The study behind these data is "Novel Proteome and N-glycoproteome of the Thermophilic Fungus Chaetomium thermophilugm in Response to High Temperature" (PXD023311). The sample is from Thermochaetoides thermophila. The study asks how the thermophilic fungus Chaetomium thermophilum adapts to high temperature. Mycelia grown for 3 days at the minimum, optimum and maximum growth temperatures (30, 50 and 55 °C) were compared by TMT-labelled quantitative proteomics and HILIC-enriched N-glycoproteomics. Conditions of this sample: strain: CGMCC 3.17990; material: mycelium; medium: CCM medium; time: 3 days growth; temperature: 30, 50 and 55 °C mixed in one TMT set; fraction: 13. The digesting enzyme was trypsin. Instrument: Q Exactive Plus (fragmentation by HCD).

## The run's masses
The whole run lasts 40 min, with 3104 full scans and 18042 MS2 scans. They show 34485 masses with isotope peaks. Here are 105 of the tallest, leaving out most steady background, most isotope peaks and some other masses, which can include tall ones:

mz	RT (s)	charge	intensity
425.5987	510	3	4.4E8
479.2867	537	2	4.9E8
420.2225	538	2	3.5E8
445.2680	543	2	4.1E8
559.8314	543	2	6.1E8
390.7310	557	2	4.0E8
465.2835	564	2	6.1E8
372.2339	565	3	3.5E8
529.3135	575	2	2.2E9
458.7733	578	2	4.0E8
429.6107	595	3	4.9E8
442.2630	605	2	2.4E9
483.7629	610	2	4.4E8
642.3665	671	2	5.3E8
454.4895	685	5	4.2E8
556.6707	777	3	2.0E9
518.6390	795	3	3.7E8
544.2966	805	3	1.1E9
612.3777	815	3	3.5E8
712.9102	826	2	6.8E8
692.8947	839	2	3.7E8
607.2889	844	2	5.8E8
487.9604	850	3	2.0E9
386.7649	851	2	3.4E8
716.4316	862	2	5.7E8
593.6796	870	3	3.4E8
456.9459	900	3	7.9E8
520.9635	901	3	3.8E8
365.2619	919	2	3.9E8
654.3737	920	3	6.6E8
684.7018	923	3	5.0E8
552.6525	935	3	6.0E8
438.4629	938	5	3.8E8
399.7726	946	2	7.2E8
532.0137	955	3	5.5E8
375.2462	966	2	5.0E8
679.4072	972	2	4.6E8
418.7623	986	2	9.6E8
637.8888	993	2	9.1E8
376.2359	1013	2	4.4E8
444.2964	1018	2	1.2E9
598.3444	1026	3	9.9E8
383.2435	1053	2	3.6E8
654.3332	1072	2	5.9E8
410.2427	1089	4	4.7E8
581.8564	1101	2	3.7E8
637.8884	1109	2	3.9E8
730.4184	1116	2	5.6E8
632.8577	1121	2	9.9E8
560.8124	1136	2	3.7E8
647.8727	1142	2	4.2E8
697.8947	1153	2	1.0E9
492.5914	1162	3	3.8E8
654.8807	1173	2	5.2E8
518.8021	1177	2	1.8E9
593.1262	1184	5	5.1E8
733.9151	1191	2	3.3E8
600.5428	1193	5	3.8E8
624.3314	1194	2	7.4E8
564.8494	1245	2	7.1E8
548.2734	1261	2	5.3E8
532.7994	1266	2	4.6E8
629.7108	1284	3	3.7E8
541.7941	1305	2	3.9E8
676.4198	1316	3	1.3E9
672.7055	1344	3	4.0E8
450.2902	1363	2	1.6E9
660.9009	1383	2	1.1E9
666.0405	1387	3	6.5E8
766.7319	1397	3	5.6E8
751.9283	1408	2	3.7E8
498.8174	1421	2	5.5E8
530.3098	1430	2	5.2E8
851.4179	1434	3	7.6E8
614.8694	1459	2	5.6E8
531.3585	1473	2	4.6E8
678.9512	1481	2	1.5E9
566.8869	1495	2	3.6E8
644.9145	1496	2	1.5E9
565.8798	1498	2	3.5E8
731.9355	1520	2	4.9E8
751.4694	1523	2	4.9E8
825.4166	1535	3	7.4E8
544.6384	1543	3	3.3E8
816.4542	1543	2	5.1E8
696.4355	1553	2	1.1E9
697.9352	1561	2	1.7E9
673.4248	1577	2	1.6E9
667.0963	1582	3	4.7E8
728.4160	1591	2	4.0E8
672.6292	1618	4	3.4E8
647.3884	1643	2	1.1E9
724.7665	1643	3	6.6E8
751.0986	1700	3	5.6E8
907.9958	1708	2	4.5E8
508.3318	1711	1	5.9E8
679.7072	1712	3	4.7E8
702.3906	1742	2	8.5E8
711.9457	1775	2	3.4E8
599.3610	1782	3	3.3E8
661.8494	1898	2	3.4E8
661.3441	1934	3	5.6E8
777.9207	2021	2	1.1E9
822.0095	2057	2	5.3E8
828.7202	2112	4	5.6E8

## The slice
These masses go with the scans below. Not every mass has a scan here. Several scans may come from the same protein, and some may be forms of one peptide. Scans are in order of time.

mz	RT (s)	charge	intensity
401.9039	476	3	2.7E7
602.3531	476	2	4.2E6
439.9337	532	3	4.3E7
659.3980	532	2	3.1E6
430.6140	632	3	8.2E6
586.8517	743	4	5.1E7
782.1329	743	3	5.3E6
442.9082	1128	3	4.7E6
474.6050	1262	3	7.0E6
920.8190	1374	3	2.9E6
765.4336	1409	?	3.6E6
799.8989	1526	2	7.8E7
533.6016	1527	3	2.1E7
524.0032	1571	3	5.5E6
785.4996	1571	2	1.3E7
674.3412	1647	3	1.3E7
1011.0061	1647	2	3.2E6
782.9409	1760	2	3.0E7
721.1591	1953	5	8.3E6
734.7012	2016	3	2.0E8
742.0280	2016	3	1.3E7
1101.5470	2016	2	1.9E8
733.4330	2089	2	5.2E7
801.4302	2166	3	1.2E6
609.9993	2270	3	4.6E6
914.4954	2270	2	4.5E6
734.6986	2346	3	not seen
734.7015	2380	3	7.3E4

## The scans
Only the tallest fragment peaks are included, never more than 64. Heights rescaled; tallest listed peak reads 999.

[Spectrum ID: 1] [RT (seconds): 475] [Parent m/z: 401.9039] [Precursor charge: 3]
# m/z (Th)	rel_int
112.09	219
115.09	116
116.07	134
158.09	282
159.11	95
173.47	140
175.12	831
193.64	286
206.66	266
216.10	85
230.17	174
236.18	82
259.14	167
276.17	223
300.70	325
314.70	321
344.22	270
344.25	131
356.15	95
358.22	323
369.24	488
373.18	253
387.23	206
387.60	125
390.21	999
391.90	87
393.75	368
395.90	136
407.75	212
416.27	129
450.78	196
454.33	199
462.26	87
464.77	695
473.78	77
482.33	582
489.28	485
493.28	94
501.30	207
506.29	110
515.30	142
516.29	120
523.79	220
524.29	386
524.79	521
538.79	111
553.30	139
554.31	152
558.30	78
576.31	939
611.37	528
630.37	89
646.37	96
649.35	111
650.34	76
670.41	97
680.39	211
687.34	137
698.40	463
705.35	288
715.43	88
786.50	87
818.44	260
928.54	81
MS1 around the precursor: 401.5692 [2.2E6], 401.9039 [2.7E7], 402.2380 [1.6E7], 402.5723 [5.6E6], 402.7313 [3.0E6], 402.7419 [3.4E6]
Assignments:
y1 +R	175.12
y2 +T	276.17
y3 +N	390.21
y4 +V	489.28
y5 +S	576.31
y6 +E	705.35
y7 +L	818.44
b1^2 +[TMT6plex]-R	193.64
b3^2 +LE	314.70
b4 +S	715.43
b4^2	358.22
b5^2 +V	407.75
b6 +N	928.54
b6^2	464.77
b7^2 +T	515.30
y1-NH3	158.09
y2-NH3	259.14
y3-NH3	373.18
y5-H2O	558.30
y6-H2O	687.34
b2-NH3	482.33
b3-NH3	611.37
b4-NH3	698.40
b7-H2O^2	506.29
parent-H2O^3	395.90
internal-NT	216.10
immonium R-NH3	112.09
tag ion	230.17
Peptide matches:
- [TMT6plex]-RLESVNTR [firm, 99%]
Source protein: Fatty acid synthase subunit alpha (CTHT_0037740, G0S866, Chaetomium thermophilum)

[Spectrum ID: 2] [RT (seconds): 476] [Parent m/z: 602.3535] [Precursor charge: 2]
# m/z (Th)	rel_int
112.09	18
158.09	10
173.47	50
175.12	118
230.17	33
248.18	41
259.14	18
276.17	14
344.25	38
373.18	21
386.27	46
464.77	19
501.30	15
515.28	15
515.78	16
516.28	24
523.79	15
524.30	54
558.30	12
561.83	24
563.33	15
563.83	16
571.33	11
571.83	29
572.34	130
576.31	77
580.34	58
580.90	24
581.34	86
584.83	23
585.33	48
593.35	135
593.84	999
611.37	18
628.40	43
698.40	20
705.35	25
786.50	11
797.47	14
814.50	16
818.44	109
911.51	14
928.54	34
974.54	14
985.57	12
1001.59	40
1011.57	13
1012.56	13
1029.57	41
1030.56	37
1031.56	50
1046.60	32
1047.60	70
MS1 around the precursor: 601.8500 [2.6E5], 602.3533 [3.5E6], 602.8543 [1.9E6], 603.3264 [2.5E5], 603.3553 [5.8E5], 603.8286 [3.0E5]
The same neutral mass as scan 1, at another charge and at about the same time. Recurring here: that scan's b6, b6^2, y1, y2, y5, y6 and y7.
Assignments:
y1 +R	175.12
y2 +T	276.17
y5 +SVN	576.31
y6 +E	705.35
y7 +L	818.44
b1 +[TMT6plex]-R	386.27
b3 +LE	628.40
b5 +SV	814.50
b6 +N	928.54
b6^2	464.77
y1-NH3	158.09
y2-NH3	259.14
y3-NH3	373.18
y5-H2O	558.30
b3-NH3	611.37
b4-NH3	698.40
b5-NH3	797.47
b6-NH3	911.51
b7-H2O	1011.57
b7-NH3	1012.56
a5	786.50
parent-H2O^2	593.35
parent-NH3^2	593.84
immonium R-NH3	112.09
tag ion	230.17
Peptide matches:
- [TMT6plex]-RLESVNTR [firm, 99%]
Source protein: Fatty acid synthase subunit alpha (CTHT_0037740, G0S866, Chaetomium thermophilum)

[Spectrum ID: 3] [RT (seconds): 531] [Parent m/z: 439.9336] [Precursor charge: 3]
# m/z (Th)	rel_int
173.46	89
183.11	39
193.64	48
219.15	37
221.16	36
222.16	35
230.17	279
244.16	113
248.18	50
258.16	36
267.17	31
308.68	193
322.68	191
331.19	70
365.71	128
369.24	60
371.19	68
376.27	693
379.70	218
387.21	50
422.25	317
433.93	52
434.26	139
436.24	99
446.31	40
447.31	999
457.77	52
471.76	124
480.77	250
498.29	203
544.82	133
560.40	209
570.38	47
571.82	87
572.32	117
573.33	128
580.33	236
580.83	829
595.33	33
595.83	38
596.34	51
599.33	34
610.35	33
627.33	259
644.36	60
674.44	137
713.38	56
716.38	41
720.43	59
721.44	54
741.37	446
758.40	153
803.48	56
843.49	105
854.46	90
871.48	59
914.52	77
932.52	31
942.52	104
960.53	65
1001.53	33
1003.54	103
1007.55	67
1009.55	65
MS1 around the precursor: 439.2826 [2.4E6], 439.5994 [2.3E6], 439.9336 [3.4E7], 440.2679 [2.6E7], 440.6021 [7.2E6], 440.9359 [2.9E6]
Assignments:
y1 +K[TMT6plex]	376.27
y2 +A	447.31
y3 +L	560.40
y4 +N	674.44
y5 +E	803.48
y6 +E	932.52
b1^2 +[TMT6plex]-R	193.64
b2^2 +E	258.16
b3 +E	644.36
b3^2	322.68
b4 +N	758.40
b4^2	379.70
b5 +L	871.48
b5^2	436.24
b6 +A	942.52
b6^2	471.76
b2-NH3	498.29
b3-NH3	627.33
b4-NH3	741.37
b4-NH3^2	371.19
b5-NH3	854.46
a5	843.49
a6	914.52
parent-H2O^3	433.93
parent-NH3^3	434.26
tag ion	230.17
Peptide matches:
- [TMT6plex]-REENLAK[TMT6plex] [firm, 99%]
Source protein: Importin subunit alpha (CTHT_0052900, G0SDT2, Chaetomium thermophilum)

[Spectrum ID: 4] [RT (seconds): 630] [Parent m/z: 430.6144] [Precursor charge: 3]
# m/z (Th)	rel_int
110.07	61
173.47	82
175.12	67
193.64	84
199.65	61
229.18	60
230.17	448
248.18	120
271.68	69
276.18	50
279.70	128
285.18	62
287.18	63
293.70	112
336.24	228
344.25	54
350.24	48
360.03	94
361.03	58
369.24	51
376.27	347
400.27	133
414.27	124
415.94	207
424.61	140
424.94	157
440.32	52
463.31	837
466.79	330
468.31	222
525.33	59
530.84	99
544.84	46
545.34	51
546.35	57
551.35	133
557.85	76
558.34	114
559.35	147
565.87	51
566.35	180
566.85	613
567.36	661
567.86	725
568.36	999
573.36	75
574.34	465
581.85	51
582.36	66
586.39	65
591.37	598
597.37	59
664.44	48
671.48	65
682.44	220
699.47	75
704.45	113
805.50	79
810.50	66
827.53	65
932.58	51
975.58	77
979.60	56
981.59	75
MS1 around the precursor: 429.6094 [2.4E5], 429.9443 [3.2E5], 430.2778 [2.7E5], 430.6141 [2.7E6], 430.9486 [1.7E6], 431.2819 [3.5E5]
Assignments:
y1 +K[TMT6plex]	376.27
y2 +S	463.31
y3 +Q	591.37
y4 +I	704.45
y5 +T	805.50
b1^2 +[TMT6plex]-R	193.64
b3 +VT	586.39
b3^2	293.70
b4 +I	699.47
b4^2	350.24
b5 +Q	827.53
b5^2	414.27
y3-H2O	573.36
y3-NH3	574.34
y3-H2O^2	287.18
b2-NH3	468.31
b3-NH3^2	285.18
b4-NH3	682.44
b5-NH3	810.50
a4	671.48
parent-H2O^3	424.61
parent-NH3^3	424.94
tag ion	230.17
Peptide matches:
- [TMT6plex]-RVTIQSK[TMT6plex] [firm, 99%]
Source protein: Histone H3 (CTHT_0002980, G0RZH5, Chaetomium thermophilum)

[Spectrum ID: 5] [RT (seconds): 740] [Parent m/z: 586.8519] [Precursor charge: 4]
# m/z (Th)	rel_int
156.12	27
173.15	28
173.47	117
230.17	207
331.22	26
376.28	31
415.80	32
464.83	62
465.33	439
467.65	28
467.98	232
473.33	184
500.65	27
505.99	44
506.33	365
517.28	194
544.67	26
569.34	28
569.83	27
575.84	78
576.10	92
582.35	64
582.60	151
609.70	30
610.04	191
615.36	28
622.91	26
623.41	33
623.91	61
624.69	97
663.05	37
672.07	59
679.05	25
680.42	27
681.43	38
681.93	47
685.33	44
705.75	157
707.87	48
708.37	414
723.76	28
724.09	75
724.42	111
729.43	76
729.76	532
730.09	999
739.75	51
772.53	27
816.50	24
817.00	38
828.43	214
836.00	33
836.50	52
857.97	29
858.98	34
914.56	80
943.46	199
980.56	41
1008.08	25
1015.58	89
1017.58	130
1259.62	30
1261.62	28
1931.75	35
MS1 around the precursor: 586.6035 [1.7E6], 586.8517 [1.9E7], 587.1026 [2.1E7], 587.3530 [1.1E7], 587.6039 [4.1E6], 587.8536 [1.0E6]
Assignments:
y1 +K[TMT6plex]	376.28
y2 +P	473.33
y3^2 +K[TMT6plex]	415.80
y4^2 +V	465.33
y6^3 +K[TMT6plex]D	467.98
y7^3 +D	506.33
y8^2 +D	816.50
y8^3	544.67
y10^2 +PV	914.56
y10^3	610.04
y12^3 +GE	672.07
b1 +[TMT6plex]-T	331.22
b3 +GE	517.28
b6 +PVD	828.43
b7 +D	943.46
b9^2 +K[TMT6plex]D	708.37
b11^3 +VK[TMT6plex]	624.69
parent-H2O^4	582.35
parent-NH3^4	582.60
tag ion	230.17
y8^2 13C	817.00
Peptide matches:
- [TMT6plex]-TGEPVDDK[TMT6plex]DVK[TMT6plex]PK[TMT6plex] [firm, 99%]
Source protein: Fatty acid synthase subunit alpha (CTHT_0037740, G0S866, Chaetomium thermophilum)

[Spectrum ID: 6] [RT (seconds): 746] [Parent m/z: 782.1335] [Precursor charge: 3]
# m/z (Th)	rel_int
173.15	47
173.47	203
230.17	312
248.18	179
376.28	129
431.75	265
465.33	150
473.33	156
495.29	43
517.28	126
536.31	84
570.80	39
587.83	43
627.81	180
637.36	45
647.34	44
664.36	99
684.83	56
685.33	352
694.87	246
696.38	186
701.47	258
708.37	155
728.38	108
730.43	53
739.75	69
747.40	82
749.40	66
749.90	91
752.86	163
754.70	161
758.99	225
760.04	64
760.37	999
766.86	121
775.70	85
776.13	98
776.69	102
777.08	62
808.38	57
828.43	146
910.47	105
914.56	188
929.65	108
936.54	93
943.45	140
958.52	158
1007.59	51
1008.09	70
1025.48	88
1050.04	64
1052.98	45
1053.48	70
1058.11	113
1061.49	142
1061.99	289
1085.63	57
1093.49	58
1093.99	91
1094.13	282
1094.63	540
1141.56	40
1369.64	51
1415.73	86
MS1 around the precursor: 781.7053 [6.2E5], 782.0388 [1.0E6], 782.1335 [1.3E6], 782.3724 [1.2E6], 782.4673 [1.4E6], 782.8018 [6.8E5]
The same neutral mass as scan 5, in a different charge state and at about the same time. The peaks in common include scan 5's b3, b6, b7, b9^2, y1, y2, y4^2 and y10^2.
Assignments:
y1 +K[TMT6plex]	376.28
y2 +P	473.33
y4 +VK[TMT6plex]	929.65
y4^2	465.33
y6^2 +K[TMT6plex]D	701.47
y7^2 +D	758.99
y10^2 +PVD	914.56
y12^2 +GE	1007.59
b3 +[TMT6plex]-TGE	517.28
b6 +PVD	828.43
b7 +D	943.45
b9 +K[TMT6plex]D	1415.73
b9^2	708.37
b11^2 +VK[TMT6plex]	936.54
b10-NH3^2	749.40
parent-H2O^3	776.13
tag ion	230.17
b10-NH3^2 13C	749.90
y12^2 13C	1008.09
Peptide matches:
- [TMT6plex]-TGEPVDDK[TMT6plex]DVK[TMT6plex]PK[TMT6plex] [firm, 99%]
Source protein: Fatty acid synthase subunit alpha (CTHT_0037740, G0S866, Chaetomium thermophilum)

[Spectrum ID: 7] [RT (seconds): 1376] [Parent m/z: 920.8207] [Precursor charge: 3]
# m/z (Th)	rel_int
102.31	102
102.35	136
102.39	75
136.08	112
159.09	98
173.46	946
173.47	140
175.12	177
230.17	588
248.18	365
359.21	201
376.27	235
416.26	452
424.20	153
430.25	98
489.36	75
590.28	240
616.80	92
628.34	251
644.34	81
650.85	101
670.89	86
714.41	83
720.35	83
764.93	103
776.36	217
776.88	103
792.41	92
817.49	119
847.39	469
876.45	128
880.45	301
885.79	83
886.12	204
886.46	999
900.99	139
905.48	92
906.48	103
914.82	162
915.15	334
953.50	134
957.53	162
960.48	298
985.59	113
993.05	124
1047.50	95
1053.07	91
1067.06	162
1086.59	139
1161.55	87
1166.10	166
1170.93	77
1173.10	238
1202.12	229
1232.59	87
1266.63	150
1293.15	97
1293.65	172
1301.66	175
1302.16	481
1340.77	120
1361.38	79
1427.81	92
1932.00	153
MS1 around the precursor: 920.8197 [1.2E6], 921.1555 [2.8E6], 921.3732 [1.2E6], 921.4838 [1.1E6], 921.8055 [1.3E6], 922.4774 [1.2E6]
Assignments:
y1 +R	175.12
y3 +QI	416.26
y5 +PD	628.34
y6 +K[TMT6plex]	985.59
y10	1340.77
y10^2	670.89
y11 +S	1427.81
y11^2	714.41
y12^2 +T	764.93
y15^2 +SNA	900.99
y16^2 +I	957.53
y17^2 +A	993.05
y19^2 +C[Carbamidomethyl]W	1166.10
b1 +[TMT6plex]-E	359.21
b2 +A	430.25
b3 +C[Carbamidomethyl]	590.28
b4 +W	776.36
b5 +A	847.39
b6 +I	960.48
b7 +S	1047.50
b8 +N	1161.55
b9 +A	1232.59
b16^2	1067.06
b18^2 +PD	1173.10
parent-H2O^3	914.82
parent-NH3^3	915.15
immonium W	159.09
tag ion	230.17
Peptide matches:
- [TMT6plex]-EAC[Carbamidomethyl]WAISNATSGGLQK[TMT6plex]PDQIR [firm, 99%]
Source protein: Importin subunit alpha (CTHT_0052900, G0SDT2, Chaetomium thermophilum)

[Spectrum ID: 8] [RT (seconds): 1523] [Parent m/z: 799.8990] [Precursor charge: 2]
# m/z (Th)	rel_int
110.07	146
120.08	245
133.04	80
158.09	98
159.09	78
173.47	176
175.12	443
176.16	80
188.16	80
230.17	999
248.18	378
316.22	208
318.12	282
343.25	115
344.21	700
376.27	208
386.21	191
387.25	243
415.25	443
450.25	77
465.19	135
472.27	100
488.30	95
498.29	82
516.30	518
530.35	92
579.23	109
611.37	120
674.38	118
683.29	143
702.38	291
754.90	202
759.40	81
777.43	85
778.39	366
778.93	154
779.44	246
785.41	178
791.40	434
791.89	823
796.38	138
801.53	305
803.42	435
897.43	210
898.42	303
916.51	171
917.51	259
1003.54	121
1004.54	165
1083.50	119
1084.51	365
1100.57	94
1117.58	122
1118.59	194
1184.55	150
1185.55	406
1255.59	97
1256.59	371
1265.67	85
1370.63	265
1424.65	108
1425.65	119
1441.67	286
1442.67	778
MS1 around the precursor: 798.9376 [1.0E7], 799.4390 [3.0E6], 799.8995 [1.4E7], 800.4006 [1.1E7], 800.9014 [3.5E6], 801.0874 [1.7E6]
Assignments:
y1 +R	175.12
y5	683.29
y6 +L	796.38
y7 +T	897.43
y8 +W	1083.50
y9 +T	1184.55
y10 +A	1255.59
b1 +[TMT6plex]-N	344.21
b2 +A	415.25
b3 +T	516.30
b4 +W	702.38
b5 +T	803.42
b6 +L	916.51
b7 +S	1003.54
b8 +N	1117.58
y1-NH3	158.09
y2-NH3	318.12
y3-NH3	465.19
y4-NH3	579.23
b3-H2O	498.29
b5-H2O	785.41
a1	316.22
a2	387.25
a3	488.30
a4	674.38
immonium F	120.08
immonium C(cam)	133.04
immonium W	159.09
tag ion	230.17
Peptide matches:
- [TMT6plex]-NATWTLSNFC[Carbamidomethyl]R [firm, 99%]
Source protein: Importin subunit alpha (CTHT_0052900, G0SDT2, Chaetomium thermophilum)

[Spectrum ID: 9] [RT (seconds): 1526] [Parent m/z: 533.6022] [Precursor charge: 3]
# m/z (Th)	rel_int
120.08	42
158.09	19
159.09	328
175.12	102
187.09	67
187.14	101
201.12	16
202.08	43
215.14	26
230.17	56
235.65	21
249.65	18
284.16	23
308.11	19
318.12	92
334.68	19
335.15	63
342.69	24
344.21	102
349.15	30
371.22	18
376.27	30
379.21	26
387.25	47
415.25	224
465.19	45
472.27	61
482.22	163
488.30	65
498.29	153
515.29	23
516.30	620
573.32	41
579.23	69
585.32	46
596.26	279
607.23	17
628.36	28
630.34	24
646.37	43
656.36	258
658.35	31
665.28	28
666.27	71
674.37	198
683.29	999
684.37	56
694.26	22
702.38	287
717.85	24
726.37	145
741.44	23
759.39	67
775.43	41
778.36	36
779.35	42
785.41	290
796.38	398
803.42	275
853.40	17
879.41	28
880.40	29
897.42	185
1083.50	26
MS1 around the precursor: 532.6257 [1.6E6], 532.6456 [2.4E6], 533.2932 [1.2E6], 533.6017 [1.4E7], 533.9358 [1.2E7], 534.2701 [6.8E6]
The same neutral mass as scan 8, in a different charge state and at about the same time. The peaks in common include that scan's b3, b4, b5, y1, y5, y6, y7 and y8.
Assignments:
y1 +R	175.12
y2 +C[Carbamidomethyl]	335.15
y3 +F	482.22
y4 +N	596.26
y5 +S	683.29
y6 +L	796.38
y7 +T	897.42
y8 +W	1083.50
b1 +[TMT6plex]-N	344.21
b2 +A	415.25
b3 +T	516.30
b4 +W	702.38
b5 +T	803.42
y1-NH3	158.09
y2-NH3	318.12
y3-NH3	465.19
y4-NH3	579.23
y5-H2O	665.28
y5-NH3	666.27
y6-H2O	778.36
y6-NH3	779.35
y7-H2O	879.41
y7-NH3	880.40
b3-H2O	498.29
b4-H2O	684.37
b5-H2O	785.41
a2	387.25
a3	488.30
a5	775.43
internal-TL-CO	187.14
internal-LS	201.12
internal-SN	202.08
internal-TL	215.14
internal-FC[Carbamidomethyl]	308.11
internal-SNF	349.15
immonium F	120.08
immonium W	159.09
tag ion	230.17
Peptide matches:
- [TMT6plex]-NATWTLSNFC[Carbamidomethyl]R [firm, 99%]
Source protein: Importin subunit alpha (CTHT_0052900, G0SDT2, Chaetomium thermophilum)

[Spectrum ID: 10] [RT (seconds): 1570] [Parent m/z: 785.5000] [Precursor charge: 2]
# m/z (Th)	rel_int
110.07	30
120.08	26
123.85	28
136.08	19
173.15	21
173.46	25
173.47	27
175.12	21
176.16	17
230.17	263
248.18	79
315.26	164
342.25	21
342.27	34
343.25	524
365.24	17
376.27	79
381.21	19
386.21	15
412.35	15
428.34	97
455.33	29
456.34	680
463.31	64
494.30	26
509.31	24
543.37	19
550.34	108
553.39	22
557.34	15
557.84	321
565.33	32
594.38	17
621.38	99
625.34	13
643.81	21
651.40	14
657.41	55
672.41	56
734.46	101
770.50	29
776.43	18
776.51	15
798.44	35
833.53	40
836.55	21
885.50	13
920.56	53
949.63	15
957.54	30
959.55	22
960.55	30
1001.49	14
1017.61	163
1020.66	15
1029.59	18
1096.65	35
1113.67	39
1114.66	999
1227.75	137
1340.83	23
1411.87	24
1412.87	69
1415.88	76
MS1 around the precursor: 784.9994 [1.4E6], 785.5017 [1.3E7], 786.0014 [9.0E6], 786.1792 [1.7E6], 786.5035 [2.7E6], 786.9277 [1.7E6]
Assignments:
y1 +K[TMT6plex]	376.27
y2 +S	463.31
y3 +S	550.34
y4 +A	621.38
y5 +L	734.46
y6 +V	833.53
y7 +S	920.56
y8 +P	1017.61
y8^2	509.31
y9 +P	1114.66
y9^2	557.84
y10 +I	1227.75
b1 +[TMT6plex]-I	343.25
b2 +I	456.34
b3 +P	553.39
b6 +PSV	836.55
b7 +L	949.63
b8 +A	1020.66
y9-H2O	1096.65
a1	315.26
a2	428.34
internal-PPSV	381.21
internal-PPSVL	494.30
internal-PPSVLA	565.33
tag ion	230.17
Peptide matches:
- [TMT6plex]-IIPPSVLASSK[TMT6plex] [firm, 99%]
Source protein: Putative LAS seventeen-binding protein (CTHT_0044180, G0S914, Chaetomium thermophilum)

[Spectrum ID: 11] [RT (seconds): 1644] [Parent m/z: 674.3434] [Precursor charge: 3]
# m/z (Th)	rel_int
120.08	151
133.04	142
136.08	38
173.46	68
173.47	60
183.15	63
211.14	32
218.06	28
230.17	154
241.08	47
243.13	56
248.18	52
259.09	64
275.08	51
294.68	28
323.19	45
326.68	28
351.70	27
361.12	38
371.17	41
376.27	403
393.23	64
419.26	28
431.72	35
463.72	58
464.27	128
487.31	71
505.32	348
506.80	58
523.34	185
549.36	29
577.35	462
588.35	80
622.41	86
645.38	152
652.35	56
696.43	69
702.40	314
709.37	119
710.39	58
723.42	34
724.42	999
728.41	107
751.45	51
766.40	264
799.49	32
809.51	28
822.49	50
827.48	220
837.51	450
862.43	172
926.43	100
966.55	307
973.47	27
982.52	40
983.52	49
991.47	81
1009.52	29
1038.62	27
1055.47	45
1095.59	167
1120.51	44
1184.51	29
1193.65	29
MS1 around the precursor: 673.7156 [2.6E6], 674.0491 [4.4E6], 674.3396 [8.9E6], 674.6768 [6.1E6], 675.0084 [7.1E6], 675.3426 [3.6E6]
Assignments:
y1 +K[TMT6plex]	376.27
y2 +E	505.32
y3 +M[Oxidation]	652.35
y3^2	326.68
y4 +G	709.37
y5 +G	766.40
y6 +C[Carbamidomethyl]	926.43
y6^2	463.72
y7 +E	1055.47
y8 +E	1184.51
b1 +[TMT6plex]-Y	393.23
b2 +A	464.27
b3 +L	577.35
b4 +F	724.42
b5 +I	837.51
b6 +E	966.55
b7 +E	1095.59
y2-H2O	487.31
y3-CH4SO	588.35
y3-CH4SO^2	294.68
y4-CH4SO	645.38
y5-CH4SO	702.40
y6-CH4SO	862.43
y6-CH4SO^2	431.72
y7-CH4SO	991.47
y8-CH4SO	1120.51
a3	549.36
a4	696.43
a5	809.51
internal-C[Carbamidomethyl]G	218.06
internal-EE-H2O	241.08
internal-IE	243.13
internal-EE	259.09
internal-C[Carbamidomethyl]GG	275.08
immonium F	120.08
immonium C(cam)	133.04
immonium Y	136.08
tag ion	230.17
Peptide matches:
- [TMT6plex]-YALFIEEC[Carbamidomethyl]GGM[Oxidation]EK[TMT6plex] [firm, 99%]
Source protein: Importin subunit alpha (CTHT_0052900, G0SDT2, Chaetomium thermophilum)

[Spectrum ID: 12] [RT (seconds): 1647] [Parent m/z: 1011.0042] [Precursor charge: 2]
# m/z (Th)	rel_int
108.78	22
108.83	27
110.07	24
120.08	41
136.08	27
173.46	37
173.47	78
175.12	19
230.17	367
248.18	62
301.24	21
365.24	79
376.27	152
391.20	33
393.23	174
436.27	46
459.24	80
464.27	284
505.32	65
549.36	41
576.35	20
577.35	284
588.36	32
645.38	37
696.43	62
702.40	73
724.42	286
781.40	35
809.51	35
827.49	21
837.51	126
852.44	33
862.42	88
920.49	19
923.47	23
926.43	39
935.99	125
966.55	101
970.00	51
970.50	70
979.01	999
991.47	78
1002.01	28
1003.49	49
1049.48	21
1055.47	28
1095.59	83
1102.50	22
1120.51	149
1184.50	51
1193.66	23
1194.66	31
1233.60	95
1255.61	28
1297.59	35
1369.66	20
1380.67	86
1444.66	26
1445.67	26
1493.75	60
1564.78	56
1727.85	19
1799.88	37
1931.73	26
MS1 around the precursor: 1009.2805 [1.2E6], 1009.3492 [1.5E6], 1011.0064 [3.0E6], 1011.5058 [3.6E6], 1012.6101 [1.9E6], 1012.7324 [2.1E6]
The same neutral mass as scan 11, in a different charge state and at about the same time. Recurring here: scan 11's b5, b6, b7, y1, y2, y6, y7 and y8.
Assignments:
y1 +K[TMT6plex]	376.27
y2 +E	505.32
y6	926.43
y7 +E	1055.47
y8 +E	1184.50
y9 +I	1297.59
y10 +F	1444.66
b1 +[TMT6plex]-Y	393.23
b2 +A	464.27
b3 +L	577.35
b4 +F	724.42
b5 +I	837.51
b6 +E	966.55
b7 +E	1095.59
b8 +C[Carbamidomethyl]	1255.61
b10 +GG	1369.66
y3-CH4SO	588.36
y4-CH4SO	645.38
y5-CH4SO	702.40
y6-CH4SO	862.42
y7-CH4SO	991.47
y8-CH4SO	1120.51
y9-CH4SO	1233.60
y10-CH4SO	1380.67
y11-CH4SO	1493.75
y12-CH4SO	1564.78
a1	365.24
a2	436.27
a3	549.36
a4	696.43
a5	809.51
parent-CH4SO^2	979.01
parent-H2O^2	1002.01
immonium F	120.08
immonium Y	136.08
tag ion	230.17
y10 13C	1445.67
Peptide matches:
- [TMT6plex]-YALFIEEC[Carbamidomethyl]GGM[Oxidation]EK[TMT6plex] [firm, 99%]
Source protein: Importin subunit alpha (CTHT_0052900, G0SDT2, Chaetomium thermophilum)

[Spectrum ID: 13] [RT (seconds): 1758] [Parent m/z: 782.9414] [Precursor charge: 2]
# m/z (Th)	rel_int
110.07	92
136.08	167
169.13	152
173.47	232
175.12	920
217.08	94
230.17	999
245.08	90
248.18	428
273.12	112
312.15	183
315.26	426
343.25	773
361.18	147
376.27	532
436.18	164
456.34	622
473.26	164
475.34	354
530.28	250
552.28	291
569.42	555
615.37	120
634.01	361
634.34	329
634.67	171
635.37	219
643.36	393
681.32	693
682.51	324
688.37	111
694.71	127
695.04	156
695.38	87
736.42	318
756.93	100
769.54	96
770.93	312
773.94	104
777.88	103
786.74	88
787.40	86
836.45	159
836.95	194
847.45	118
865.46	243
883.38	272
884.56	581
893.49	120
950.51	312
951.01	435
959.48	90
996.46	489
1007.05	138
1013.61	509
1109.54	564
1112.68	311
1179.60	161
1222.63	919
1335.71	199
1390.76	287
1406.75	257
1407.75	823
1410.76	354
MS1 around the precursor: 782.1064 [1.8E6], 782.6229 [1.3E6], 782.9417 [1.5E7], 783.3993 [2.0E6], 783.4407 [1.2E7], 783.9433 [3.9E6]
Assignments:
y1 +R	175.12
y4 +VYD	552.28
y5 +E	681.32
y7 +SD	883.38
y8 +L	996.46
y9 +I	1109.54
y10 +I	1222.63
b1 +[TMT6plex]-I	343.25
b2 +I	456.34
b3 +I	569.42
b4 +L	682.51
b5 +S	769.54
b6 +D	884.56
b7 +E	1013.61
b8 +V	1112.68
b10 +YD	1390.76
y2-NH3	273.12
y3-NH3	436.18
a1	315.26
parent-H2O^2	773.94
internal-DE-CO	217.08
internal-DE	245.08
immonium Y	136.08
tag ion	230.17
Peptide matches:
- [TMT6plex]-IIILSDEVYDR [firm, 99%]
Source protein: Aminotransferase-like protein (CTHT_0001820, G0RZ61, Chaetomium thermophilum)

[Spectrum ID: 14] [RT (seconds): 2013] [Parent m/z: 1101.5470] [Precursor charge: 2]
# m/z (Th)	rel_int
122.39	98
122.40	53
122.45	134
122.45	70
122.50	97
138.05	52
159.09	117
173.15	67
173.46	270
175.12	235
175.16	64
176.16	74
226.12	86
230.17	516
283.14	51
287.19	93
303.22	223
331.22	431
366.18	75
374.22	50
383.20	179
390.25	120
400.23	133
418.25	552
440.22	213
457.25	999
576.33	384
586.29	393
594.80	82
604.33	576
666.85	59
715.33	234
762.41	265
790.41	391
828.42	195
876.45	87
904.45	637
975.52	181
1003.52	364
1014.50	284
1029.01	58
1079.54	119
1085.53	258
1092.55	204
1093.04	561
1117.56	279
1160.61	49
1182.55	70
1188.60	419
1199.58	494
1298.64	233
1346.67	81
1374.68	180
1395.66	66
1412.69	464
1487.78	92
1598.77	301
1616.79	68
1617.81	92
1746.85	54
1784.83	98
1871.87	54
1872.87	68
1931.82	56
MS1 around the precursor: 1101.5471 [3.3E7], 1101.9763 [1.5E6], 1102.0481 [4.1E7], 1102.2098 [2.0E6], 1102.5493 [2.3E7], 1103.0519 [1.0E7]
Assignments:
y1 +R	175.12
y3 +PQ	400.23
y4 +G	457.25
y5 +E	586.29
y6 +E	715.33
y7 +I	828.42
y8 +W	1014.50
y9 +A	1085.53
y10 +N	1199.58
y11 +V	1298.64
y12 +N	1412.69
y13 +W	1598.77
y14 +W	1784.83
y15 +S	1871.87
b1 +[TMT6plex]-T	331.22
b2 +S	418.25
b3 +W	604.33
b4 +W	790.41
b5 +N	904.45
b6 +V	1003.52
b7 +N	1117.56
b8 +A	1188.60
b9 +W	1374.68
b11 +IE	1616.79
y3-NH3	383.20
y4-NH3	440.22
y10-NH3	1182.55
y12-NH3	1395.66
a1	303.22
a2	390.25
a3	576.33
a4	762.41
a5	876.45
a6	975.52
a8	1160.61
a9	1346.67
parent-H2O^2	1092.55
parent-NH3^2	1093.04
internal-PQ	226.12
internal-GPQ	283.14
immonium W	159.09
tag ion	230.17
b11 13C	1617.81
y15 13C	1872.87
Peptide matches:
- [TMT6plex]-TSWWNVNAWIEEGPQR [firm, 99%]
Source protein: Single-stranded DNA-binding protein (CTHT_0025560, G0S604, Chaetomium thermophilum)

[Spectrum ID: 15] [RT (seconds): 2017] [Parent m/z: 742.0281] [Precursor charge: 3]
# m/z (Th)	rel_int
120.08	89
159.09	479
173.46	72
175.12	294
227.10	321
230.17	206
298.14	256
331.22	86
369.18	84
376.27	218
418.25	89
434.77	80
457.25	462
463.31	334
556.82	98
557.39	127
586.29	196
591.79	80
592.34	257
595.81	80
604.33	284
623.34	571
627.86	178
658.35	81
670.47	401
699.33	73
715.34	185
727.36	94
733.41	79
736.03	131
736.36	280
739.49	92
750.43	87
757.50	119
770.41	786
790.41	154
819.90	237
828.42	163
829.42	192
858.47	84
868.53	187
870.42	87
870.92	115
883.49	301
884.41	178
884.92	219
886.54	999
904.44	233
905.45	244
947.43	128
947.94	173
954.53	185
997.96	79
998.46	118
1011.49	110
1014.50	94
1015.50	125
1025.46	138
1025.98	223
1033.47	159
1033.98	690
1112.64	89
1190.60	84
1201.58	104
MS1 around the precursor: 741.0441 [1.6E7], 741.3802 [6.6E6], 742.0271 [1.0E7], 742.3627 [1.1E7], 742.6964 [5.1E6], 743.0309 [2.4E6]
Assignments: nothing assigned
Peptide matches: not identified

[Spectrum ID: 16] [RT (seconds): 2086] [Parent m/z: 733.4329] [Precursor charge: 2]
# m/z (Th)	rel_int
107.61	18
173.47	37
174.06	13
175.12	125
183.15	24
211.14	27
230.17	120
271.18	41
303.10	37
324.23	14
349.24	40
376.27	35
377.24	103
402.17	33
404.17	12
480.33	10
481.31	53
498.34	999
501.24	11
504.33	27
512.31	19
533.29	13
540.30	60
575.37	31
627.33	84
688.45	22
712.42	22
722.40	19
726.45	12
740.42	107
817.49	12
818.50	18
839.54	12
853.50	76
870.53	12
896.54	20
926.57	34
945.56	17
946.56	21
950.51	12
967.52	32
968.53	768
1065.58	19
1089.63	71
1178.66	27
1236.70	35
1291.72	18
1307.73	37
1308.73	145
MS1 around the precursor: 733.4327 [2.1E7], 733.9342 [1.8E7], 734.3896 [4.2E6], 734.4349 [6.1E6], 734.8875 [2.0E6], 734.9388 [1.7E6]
Assignments:
y1 +R	175.12
y4 +PIL	498.34
y6 +LD	726.45
y7 +L	839.54
y8 +S	926.57
y9 +Y	1089.63
b1 +[TMT6plex]-F	377.24
b2 +Y	540.30
b3 +S	627.33
b4 +L	740.42
b5 +L	853.50
b6 +D	968.53
b7 +P	1065.58
b8 +I	1178.66
y2-NH3	271.18
y4-H2O	480.33
y4-NH3	481.31
b4-H2O	722.40
b6-H2O	950.51
a1	349.24
a2	512.31
a4	712.42
internal-PI-CO	183.15
internal-PI	211.14
internal-PIL	324.23
tag ion	230.17
Peptide matches:
- [TMT6plex]-FYSLLDPILR [firm, 99%]
Source protein: Methyltransferase domain-containing protein (CTHT_0030420, G0S3S1, Chaetomium thermophilum)

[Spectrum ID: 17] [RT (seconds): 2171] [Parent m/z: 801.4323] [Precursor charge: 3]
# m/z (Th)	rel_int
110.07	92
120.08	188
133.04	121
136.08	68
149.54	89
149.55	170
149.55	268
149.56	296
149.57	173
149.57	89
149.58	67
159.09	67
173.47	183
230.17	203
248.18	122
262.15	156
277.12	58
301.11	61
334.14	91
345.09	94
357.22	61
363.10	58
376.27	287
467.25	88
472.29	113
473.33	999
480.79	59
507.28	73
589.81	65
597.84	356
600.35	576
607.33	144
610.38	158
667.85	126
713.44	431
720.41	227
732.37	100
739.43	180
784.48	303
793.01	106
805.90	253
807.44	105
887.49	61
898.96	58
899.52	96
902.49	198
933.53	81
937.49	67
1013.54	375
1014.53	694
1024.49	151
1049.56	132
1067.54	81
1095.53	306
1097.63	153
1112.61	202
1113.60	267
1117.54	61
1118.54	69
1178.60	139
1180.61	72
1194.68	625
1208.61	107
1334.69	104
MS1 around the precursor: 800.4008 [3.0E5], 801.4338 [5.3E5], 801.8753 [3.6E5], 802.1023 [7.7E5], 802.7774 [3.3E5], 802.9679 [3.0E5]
Assignments:
y2 +SR	262.15
y8	887.49
y10 +PL	1097.63
y11 +P	1194.68
y11^2	597.84
b3 +[TMT6plex]-DYV	607.33
b4 +L	720.41
b5 +S	807.44
b7 +C[Carbamidomethyl]G	1024.49
b8 +A	1095.53
b9 +L	1208.61
a8	1067.54
immonium C(cam)	133.04
immonium Y	136.08
tag ion	230.17
Peptide matches:
- [TMT6plex]-DYVLSC[Carbamidomethyl]GALPPLLNLLGDSR [good, 90%]
Source protein: Importin subunit alpha (CTHT_0052900, G0SDT2, Chaetomium thermophilum)

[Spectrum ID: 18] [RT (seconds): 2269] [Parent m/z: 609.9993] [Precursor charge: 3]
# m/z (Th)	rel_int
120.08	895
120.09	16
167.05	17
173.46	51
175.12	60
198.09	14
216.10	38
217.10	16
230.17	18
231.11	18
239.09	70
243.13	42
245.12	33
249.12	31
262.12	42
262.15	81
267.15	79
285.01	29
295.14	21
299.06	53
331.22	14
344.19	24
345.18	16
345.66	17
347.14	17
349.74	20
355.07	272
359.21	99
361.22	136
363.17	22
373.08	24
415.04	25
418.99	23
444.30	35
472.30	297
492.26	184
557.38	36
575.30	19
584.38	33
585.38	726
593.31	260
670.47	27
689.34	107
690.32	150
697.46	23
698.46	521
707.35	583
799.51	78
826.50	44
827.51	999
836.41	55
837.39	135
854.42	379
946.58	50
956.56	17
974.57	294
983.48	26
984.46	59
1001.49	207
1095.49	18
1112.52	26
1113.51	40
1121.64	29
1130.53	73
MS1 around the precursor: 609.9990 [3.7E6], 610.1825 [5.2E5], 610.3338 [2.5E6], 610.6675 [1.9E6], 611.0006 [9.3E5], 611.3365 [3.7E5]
Assignments:
y1 +R	175.12
y2 +S	262.15
y3 +V	361.22
y4 +M	492.26
y5 +T	593.31
y6 +N	707.35
y7 +F	854.42
y8 +F	1001.49
y9 +E	1130.53
b1 +[TMT6plex]-E	359.21
b2 +I	472.30
b3 +L	585.38
b4 +L	698.46
b5 +E	827.51
b6 +F	974.57
b7 +F	1121.64
y2-NH3	245.12
y3-NH3	344.19
y5-H2O	575.30
y6-H2O	689.34
y6-NH3	690.32
y6-H2O^2	345.18
y6-NH3^2	345.66
y7-H2O	836.41
y7-NH3	837.39
y8-H2O	983.48
y8-NH3	984.46
y9-H2O	1112.52
y9-NH3	1113.51
b6-H2O	956.56
a1	331.22
a2	444.30
a3	557.38
a4	670.47
a5	799.51
a6	946.58
internal-NT-H2O	198.09
internal-NT	216.10
internal-LE	243.13
internal-FN	262.12
internal-FF-CO	267.15
internal-FF	295.14
internal-NTM	347.14
internal-FNT	363.17
immonium F	120.08
tag ion	230.17
Peptide matches:
- [TMT6plex]-EILLEFFNTMVSR [firm, 99%]
Source protein: Methyltransferase domain-containing protein (CTHT_0030420, G0S3S1, Chaetomium thermophilum)

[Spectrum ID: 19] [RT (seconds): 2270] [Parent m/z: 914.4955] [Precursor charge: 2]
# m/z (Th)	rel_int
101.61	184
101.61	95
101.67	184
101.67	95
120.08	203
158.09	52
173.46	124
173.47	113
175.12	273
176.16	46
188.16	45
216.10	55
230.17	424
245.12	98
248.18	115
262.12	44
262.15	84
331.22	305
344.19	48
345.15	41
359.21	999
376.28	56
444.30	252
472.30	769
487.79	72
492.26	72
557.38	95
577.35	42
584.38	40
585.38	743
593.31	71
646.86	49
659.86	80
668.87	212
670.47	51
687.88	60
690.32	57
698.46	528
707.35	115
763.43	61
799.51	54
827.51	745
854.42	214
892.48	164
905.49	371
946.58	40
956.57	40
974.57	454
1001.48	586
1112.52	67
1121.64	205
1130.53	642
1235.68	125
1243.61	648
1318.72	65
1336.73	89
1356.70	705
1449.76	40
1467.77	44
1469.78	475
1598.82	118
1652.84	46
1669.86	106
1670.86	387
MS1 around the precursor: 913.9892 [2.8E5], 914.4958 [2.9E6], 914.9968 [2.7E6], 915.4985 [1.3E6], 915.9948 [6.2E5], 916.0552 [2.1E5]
The same neutral mass as scan 18, at another charge and at about the same time. Shared peaks include that scan's y1, y2, y4, y5, y6, y7, y8 and y9.
Assignments:
y1 +R	175.12
y2 +S	262.15
y4 +MV	492.26
y5 +T	593.31
y6 +N	707.35
y7 +F	854.42
y8 +F	1001.48
y9 +E	1130.53
y10 +L	1243.61
y11 +L	1356.70
y12 +I	1469.78
b1 +[TMT6plex]-E	359.21
b2 +I	472.30
b3 +L	585.38
b4 +L	698.46
b5 +E	827.51
b6 +F	974.57
b7 +F	1121.64
b8 +N	1235.68
b9 +T	1336.73
b10 +M	1467.77
y1-NH3	158.09
y2-NH3	245.12
y3-NH3	344.19
y6-NH3	690.32
y9-H2O	1112.52
b6-H2O	956.57
b9-H2O	1318.72
b10-H2O	1449.76
a1	331.22
a2	444.30
a3	557.38
a4	670.47
a5	799.51
a6	946.58
parent-H2O^2	905.49
internal-NT	216.10
internal-FN	262.12
immonium F	120.08
tag ion	230.17
Peptide matches:
- [TMT6plex]-EILLEFFNTMVSR [firm, 99%]
Source protein: Methyltransferase domain-containing protein (CTHT_0030420, G0S3S1, Chaetomium thermophilum)

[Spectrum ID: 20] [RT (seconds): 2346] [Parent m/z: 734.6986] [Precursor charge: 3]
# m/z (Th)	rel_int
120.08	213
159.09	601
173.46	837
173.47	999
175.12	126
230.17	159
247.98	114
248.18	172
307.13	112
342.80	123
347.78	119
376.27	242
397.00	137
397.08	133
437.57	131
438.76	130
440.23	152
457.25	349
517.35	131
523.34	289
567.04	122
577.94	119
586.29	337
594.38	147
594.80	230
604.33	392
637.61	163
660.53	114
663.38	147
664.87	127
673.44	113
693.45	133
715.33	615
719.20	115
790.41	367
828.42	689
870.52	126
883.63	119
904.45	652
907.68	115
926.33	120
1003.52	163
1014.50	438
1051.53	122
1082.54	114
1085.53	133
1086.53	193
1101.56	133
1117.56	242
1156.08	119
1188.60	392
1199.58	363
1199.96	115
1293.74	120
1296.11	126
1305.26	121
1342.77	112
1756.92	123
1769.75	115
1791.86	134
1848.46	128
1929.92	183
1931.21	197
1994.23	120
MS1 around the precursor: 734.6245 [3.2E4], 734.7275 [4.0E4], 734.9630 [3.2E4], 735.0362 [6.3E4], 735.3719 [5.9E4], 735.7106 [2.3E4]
Same neutral mass as scan 14, at another charge, but 6 min later. Shared peaks include scan 14's y1, y4, y5, y6, y7, y8, y9 and y10.
Assignments:
y1 +R	175.12
y4 +GPQ	457.25
y5 +E	586.29
y6 +E	715.33
y7 +I	828.42
y8 +W	1014.50
y9 +A	1085.53
y10 +N	1199.58
b3 +[TMT6plex]-TSW	604.33
b4 +W	790.41
b5 +N	904.45
b6 +V	1003.52
b7 +N	1117.56
b8 +A	1188.60
y4-NH3	440.23
immonium W	159.09
tag ion	230.17
Peptide matches:
- [TMT6plex]-TSWWNVNAWIEEGPQR [firm, 99%]
Source protein: Single-stranded DNA-binding protein (CTHT_0025560, G0S604, Chaetomium thermophilum)

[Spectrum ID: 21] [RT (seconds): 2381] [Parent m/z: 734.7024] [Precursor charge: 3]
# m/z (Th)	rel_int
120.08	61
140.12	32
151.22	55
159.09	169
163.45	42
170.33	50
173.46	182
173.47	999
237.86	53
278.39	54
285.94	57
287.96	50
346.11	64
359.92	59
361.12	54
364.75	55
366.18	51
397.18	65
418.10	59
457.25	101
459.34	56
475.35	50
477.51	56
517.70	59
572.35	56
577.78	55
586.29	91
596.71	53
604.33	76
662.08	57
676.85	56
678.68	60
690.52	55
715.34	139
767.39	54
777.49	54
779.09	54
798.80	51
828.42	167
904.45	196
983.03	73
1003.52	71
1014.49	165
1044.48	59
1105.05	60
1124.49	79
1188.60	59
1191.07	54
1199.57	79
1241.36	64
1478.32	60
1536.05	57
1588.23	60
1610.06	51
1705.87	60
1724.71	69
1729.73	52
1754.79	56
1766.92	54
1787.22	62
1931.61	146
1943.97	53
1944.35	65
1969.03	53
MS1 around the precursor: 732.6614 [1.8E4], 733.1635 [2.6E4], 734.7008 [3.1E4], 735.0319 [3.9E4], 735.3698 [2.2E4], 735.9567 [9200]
The same neutral mass as scan 14, in a different charge state, but 6 min later. The peaks in common include that scan's b6, b8, y4, y5, y6, y7, y8 and y10.
Assignments:
y4	457.25
y5 +E	586.29
y6 +E	715.34
y7 +I	828.42
y8 +W	1014.49
y10 +NA	1199.57
b3 +[TMT6plex]-TSW	604.33
b5 +WN	904.45
b6 +V	1003.52
b8 +NA	1188.60
immonium W	159.09
Peptide matches:
- [TMT6plex]-TSWWNVNAWIEEGPQR [firm, 99%]
Source protein: Single-stranded DNA-binding protein (CTHT_0025560, G0S604, Chaetomium thermophilum)

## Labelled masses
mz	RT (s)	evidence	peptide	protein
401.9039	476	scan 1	[TMT6plex]-RLESVNTR	Fatty acid synthase subunit alpha (G0S866)
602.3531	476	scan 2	[TMT6plex]-RLESVNTR	Fatty acid synthase subunit alpha (G0S866)
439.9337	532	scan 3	[TMT6plex]-REENLAK[TMT6plex]	Importin subunit alpha (G0SDT2)
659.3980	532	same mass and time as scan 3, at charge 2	[TMT6plex]-REENLAK[TMT6plex]	Importin subunit alpha (G0SDT2)
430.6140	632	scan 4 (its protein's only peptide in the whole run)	[TMT6plex]-RVTIQSK[TMT6plex]	Histone H3 (G0RZH5) (rests on one peptide)
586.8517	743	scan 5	[TMT6plex]-TGEPVDDK[TMT6plex]DVK[TMT6plex]PK[TMT6plex]	Fatty acid synthase subunit alpha (G0S866)
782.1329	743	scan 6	[TMT6plex]-TGEPVDDK[TMT6plex]DVK[TMT6plex]PK[TMT6plex]	Fatty acid synthase subunit alpha (G0S866)
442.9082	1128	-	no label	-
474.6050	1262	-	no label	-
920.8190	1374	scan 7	[TMT6plex]-EAC[Carbamidomethyl]WAISNATSGGLQK[TMT6plex]PDQIR	Importin subunit alpha (G0SDT2)
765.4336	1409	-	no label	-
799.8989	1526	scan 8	[TMT6plex]-NATWTLSNFC[Carbamidomethyl]R	Importin subunit alpha (G0SDT2)
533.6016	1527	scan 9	[TMT6plex]-NATWTLSNFC[Carbamidomethyl]R	Importin subunit alpha (G0SDT2)
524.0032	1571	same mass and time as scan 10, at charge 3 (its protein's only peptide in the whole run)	[TMT6plex]-IIPPSVLASSK[TMT6plex]	Putative LAS seventeen-binding protein (G0S914) (rests on one peptide)
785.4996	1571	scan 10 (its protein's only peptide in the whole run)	[TMT6plex]-IIPPSVLASSK[TMT6plex]	Putative LAS seventeen-binding protein (G0S914) (rests on one peptide)
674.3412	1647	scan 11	[TMT6plex]-YALFIEEC[Carbamidomethyl]GGM[Oxidation]EK[TMT6plex]	Importin subunit alpha (G0SDT2)
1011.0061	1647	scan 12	[TMT6plex]-YALFIEEC[Carbamidomethyl]GGM[Oxidation]EK[TMT6plex]	Importin subunit alpha (G0SDT2)
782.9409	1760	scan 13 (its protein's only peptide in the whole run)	[TMT6plex]-IIILSDEVYDR	Aminotransferase-like protein (G0RZ61) (rests on one peptide)
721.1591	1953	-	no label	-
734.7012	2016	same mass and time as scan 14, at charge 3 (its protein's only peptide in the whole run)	[TMT6plex]-TSWWNVNAWIEEGPQR	Single-stranded DNA-binding protein (G0S604) (rests on one peptide)
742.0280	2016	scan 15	no label	-
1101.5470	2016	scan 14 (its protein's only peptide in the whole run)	[TMT6plex]-TSWWNVNAWIEEGPQR	Single-stranded DNA-binding protein (G0S604) (rests on one peptide)
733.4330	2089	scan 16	[TMT6plex]-FYSLLDPILR	Methyltransferase domain-containing protein (G0S3S1)
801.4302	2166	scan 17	[TMT6plex]-DYVLSC[Carbamidomethyl]GALPPLLNLLGDSR	Importin subunit alpha (G0SDT2)
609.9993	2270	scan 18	[TMT6plex]-EILLEFFNTMVSR	Methyltransferase domain-containing protein (G0S3S1)
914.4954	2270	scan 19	[TMT6plex]-EILLEFFNTMVSR	Methyltransferase domain-containing protein (G0S3S1)
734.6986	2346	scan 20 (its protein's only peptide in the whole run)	[TMT6plex]-TSWWNVNAWIEEGPQR	Single-stranded DNA-binding protein (G0S604) (rests on one peptide)
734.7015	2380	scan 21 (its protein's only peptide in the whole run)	[TMT6plex]-TSWWNVNAWIEEGPQR	Single-stranded DNA-binding protein (G0S604) (rests on one peptide)

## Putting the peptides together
- Scans 1, 2, 5 and 6: 2 peptides of Fatty acid synthase subunit alpha (CTHT_0037740, G0S866, Chaetomium thermophilum). These scans cover residues 1050-1062 and 1737-1744 of its 1865 residues.
- Scans 3, 7, 8, 9, 11, 12 and 17: 5 peptides of Importin subunit alpha (CTHT_0052900, G0SDT2, Chaetomium thermophilum). These scans cover residues 41-47, 202-221, 228-238, 396-416 and 468-480 of its 545 residues.
- Scans 16, 18 and 19: 2 peptides of Methyltransferase domain-containing protein (CTHT_0030420, G0S3S1, Chaetomium thermophilum). These scans cover residues 206-215 and 267-279 of its 323 residues.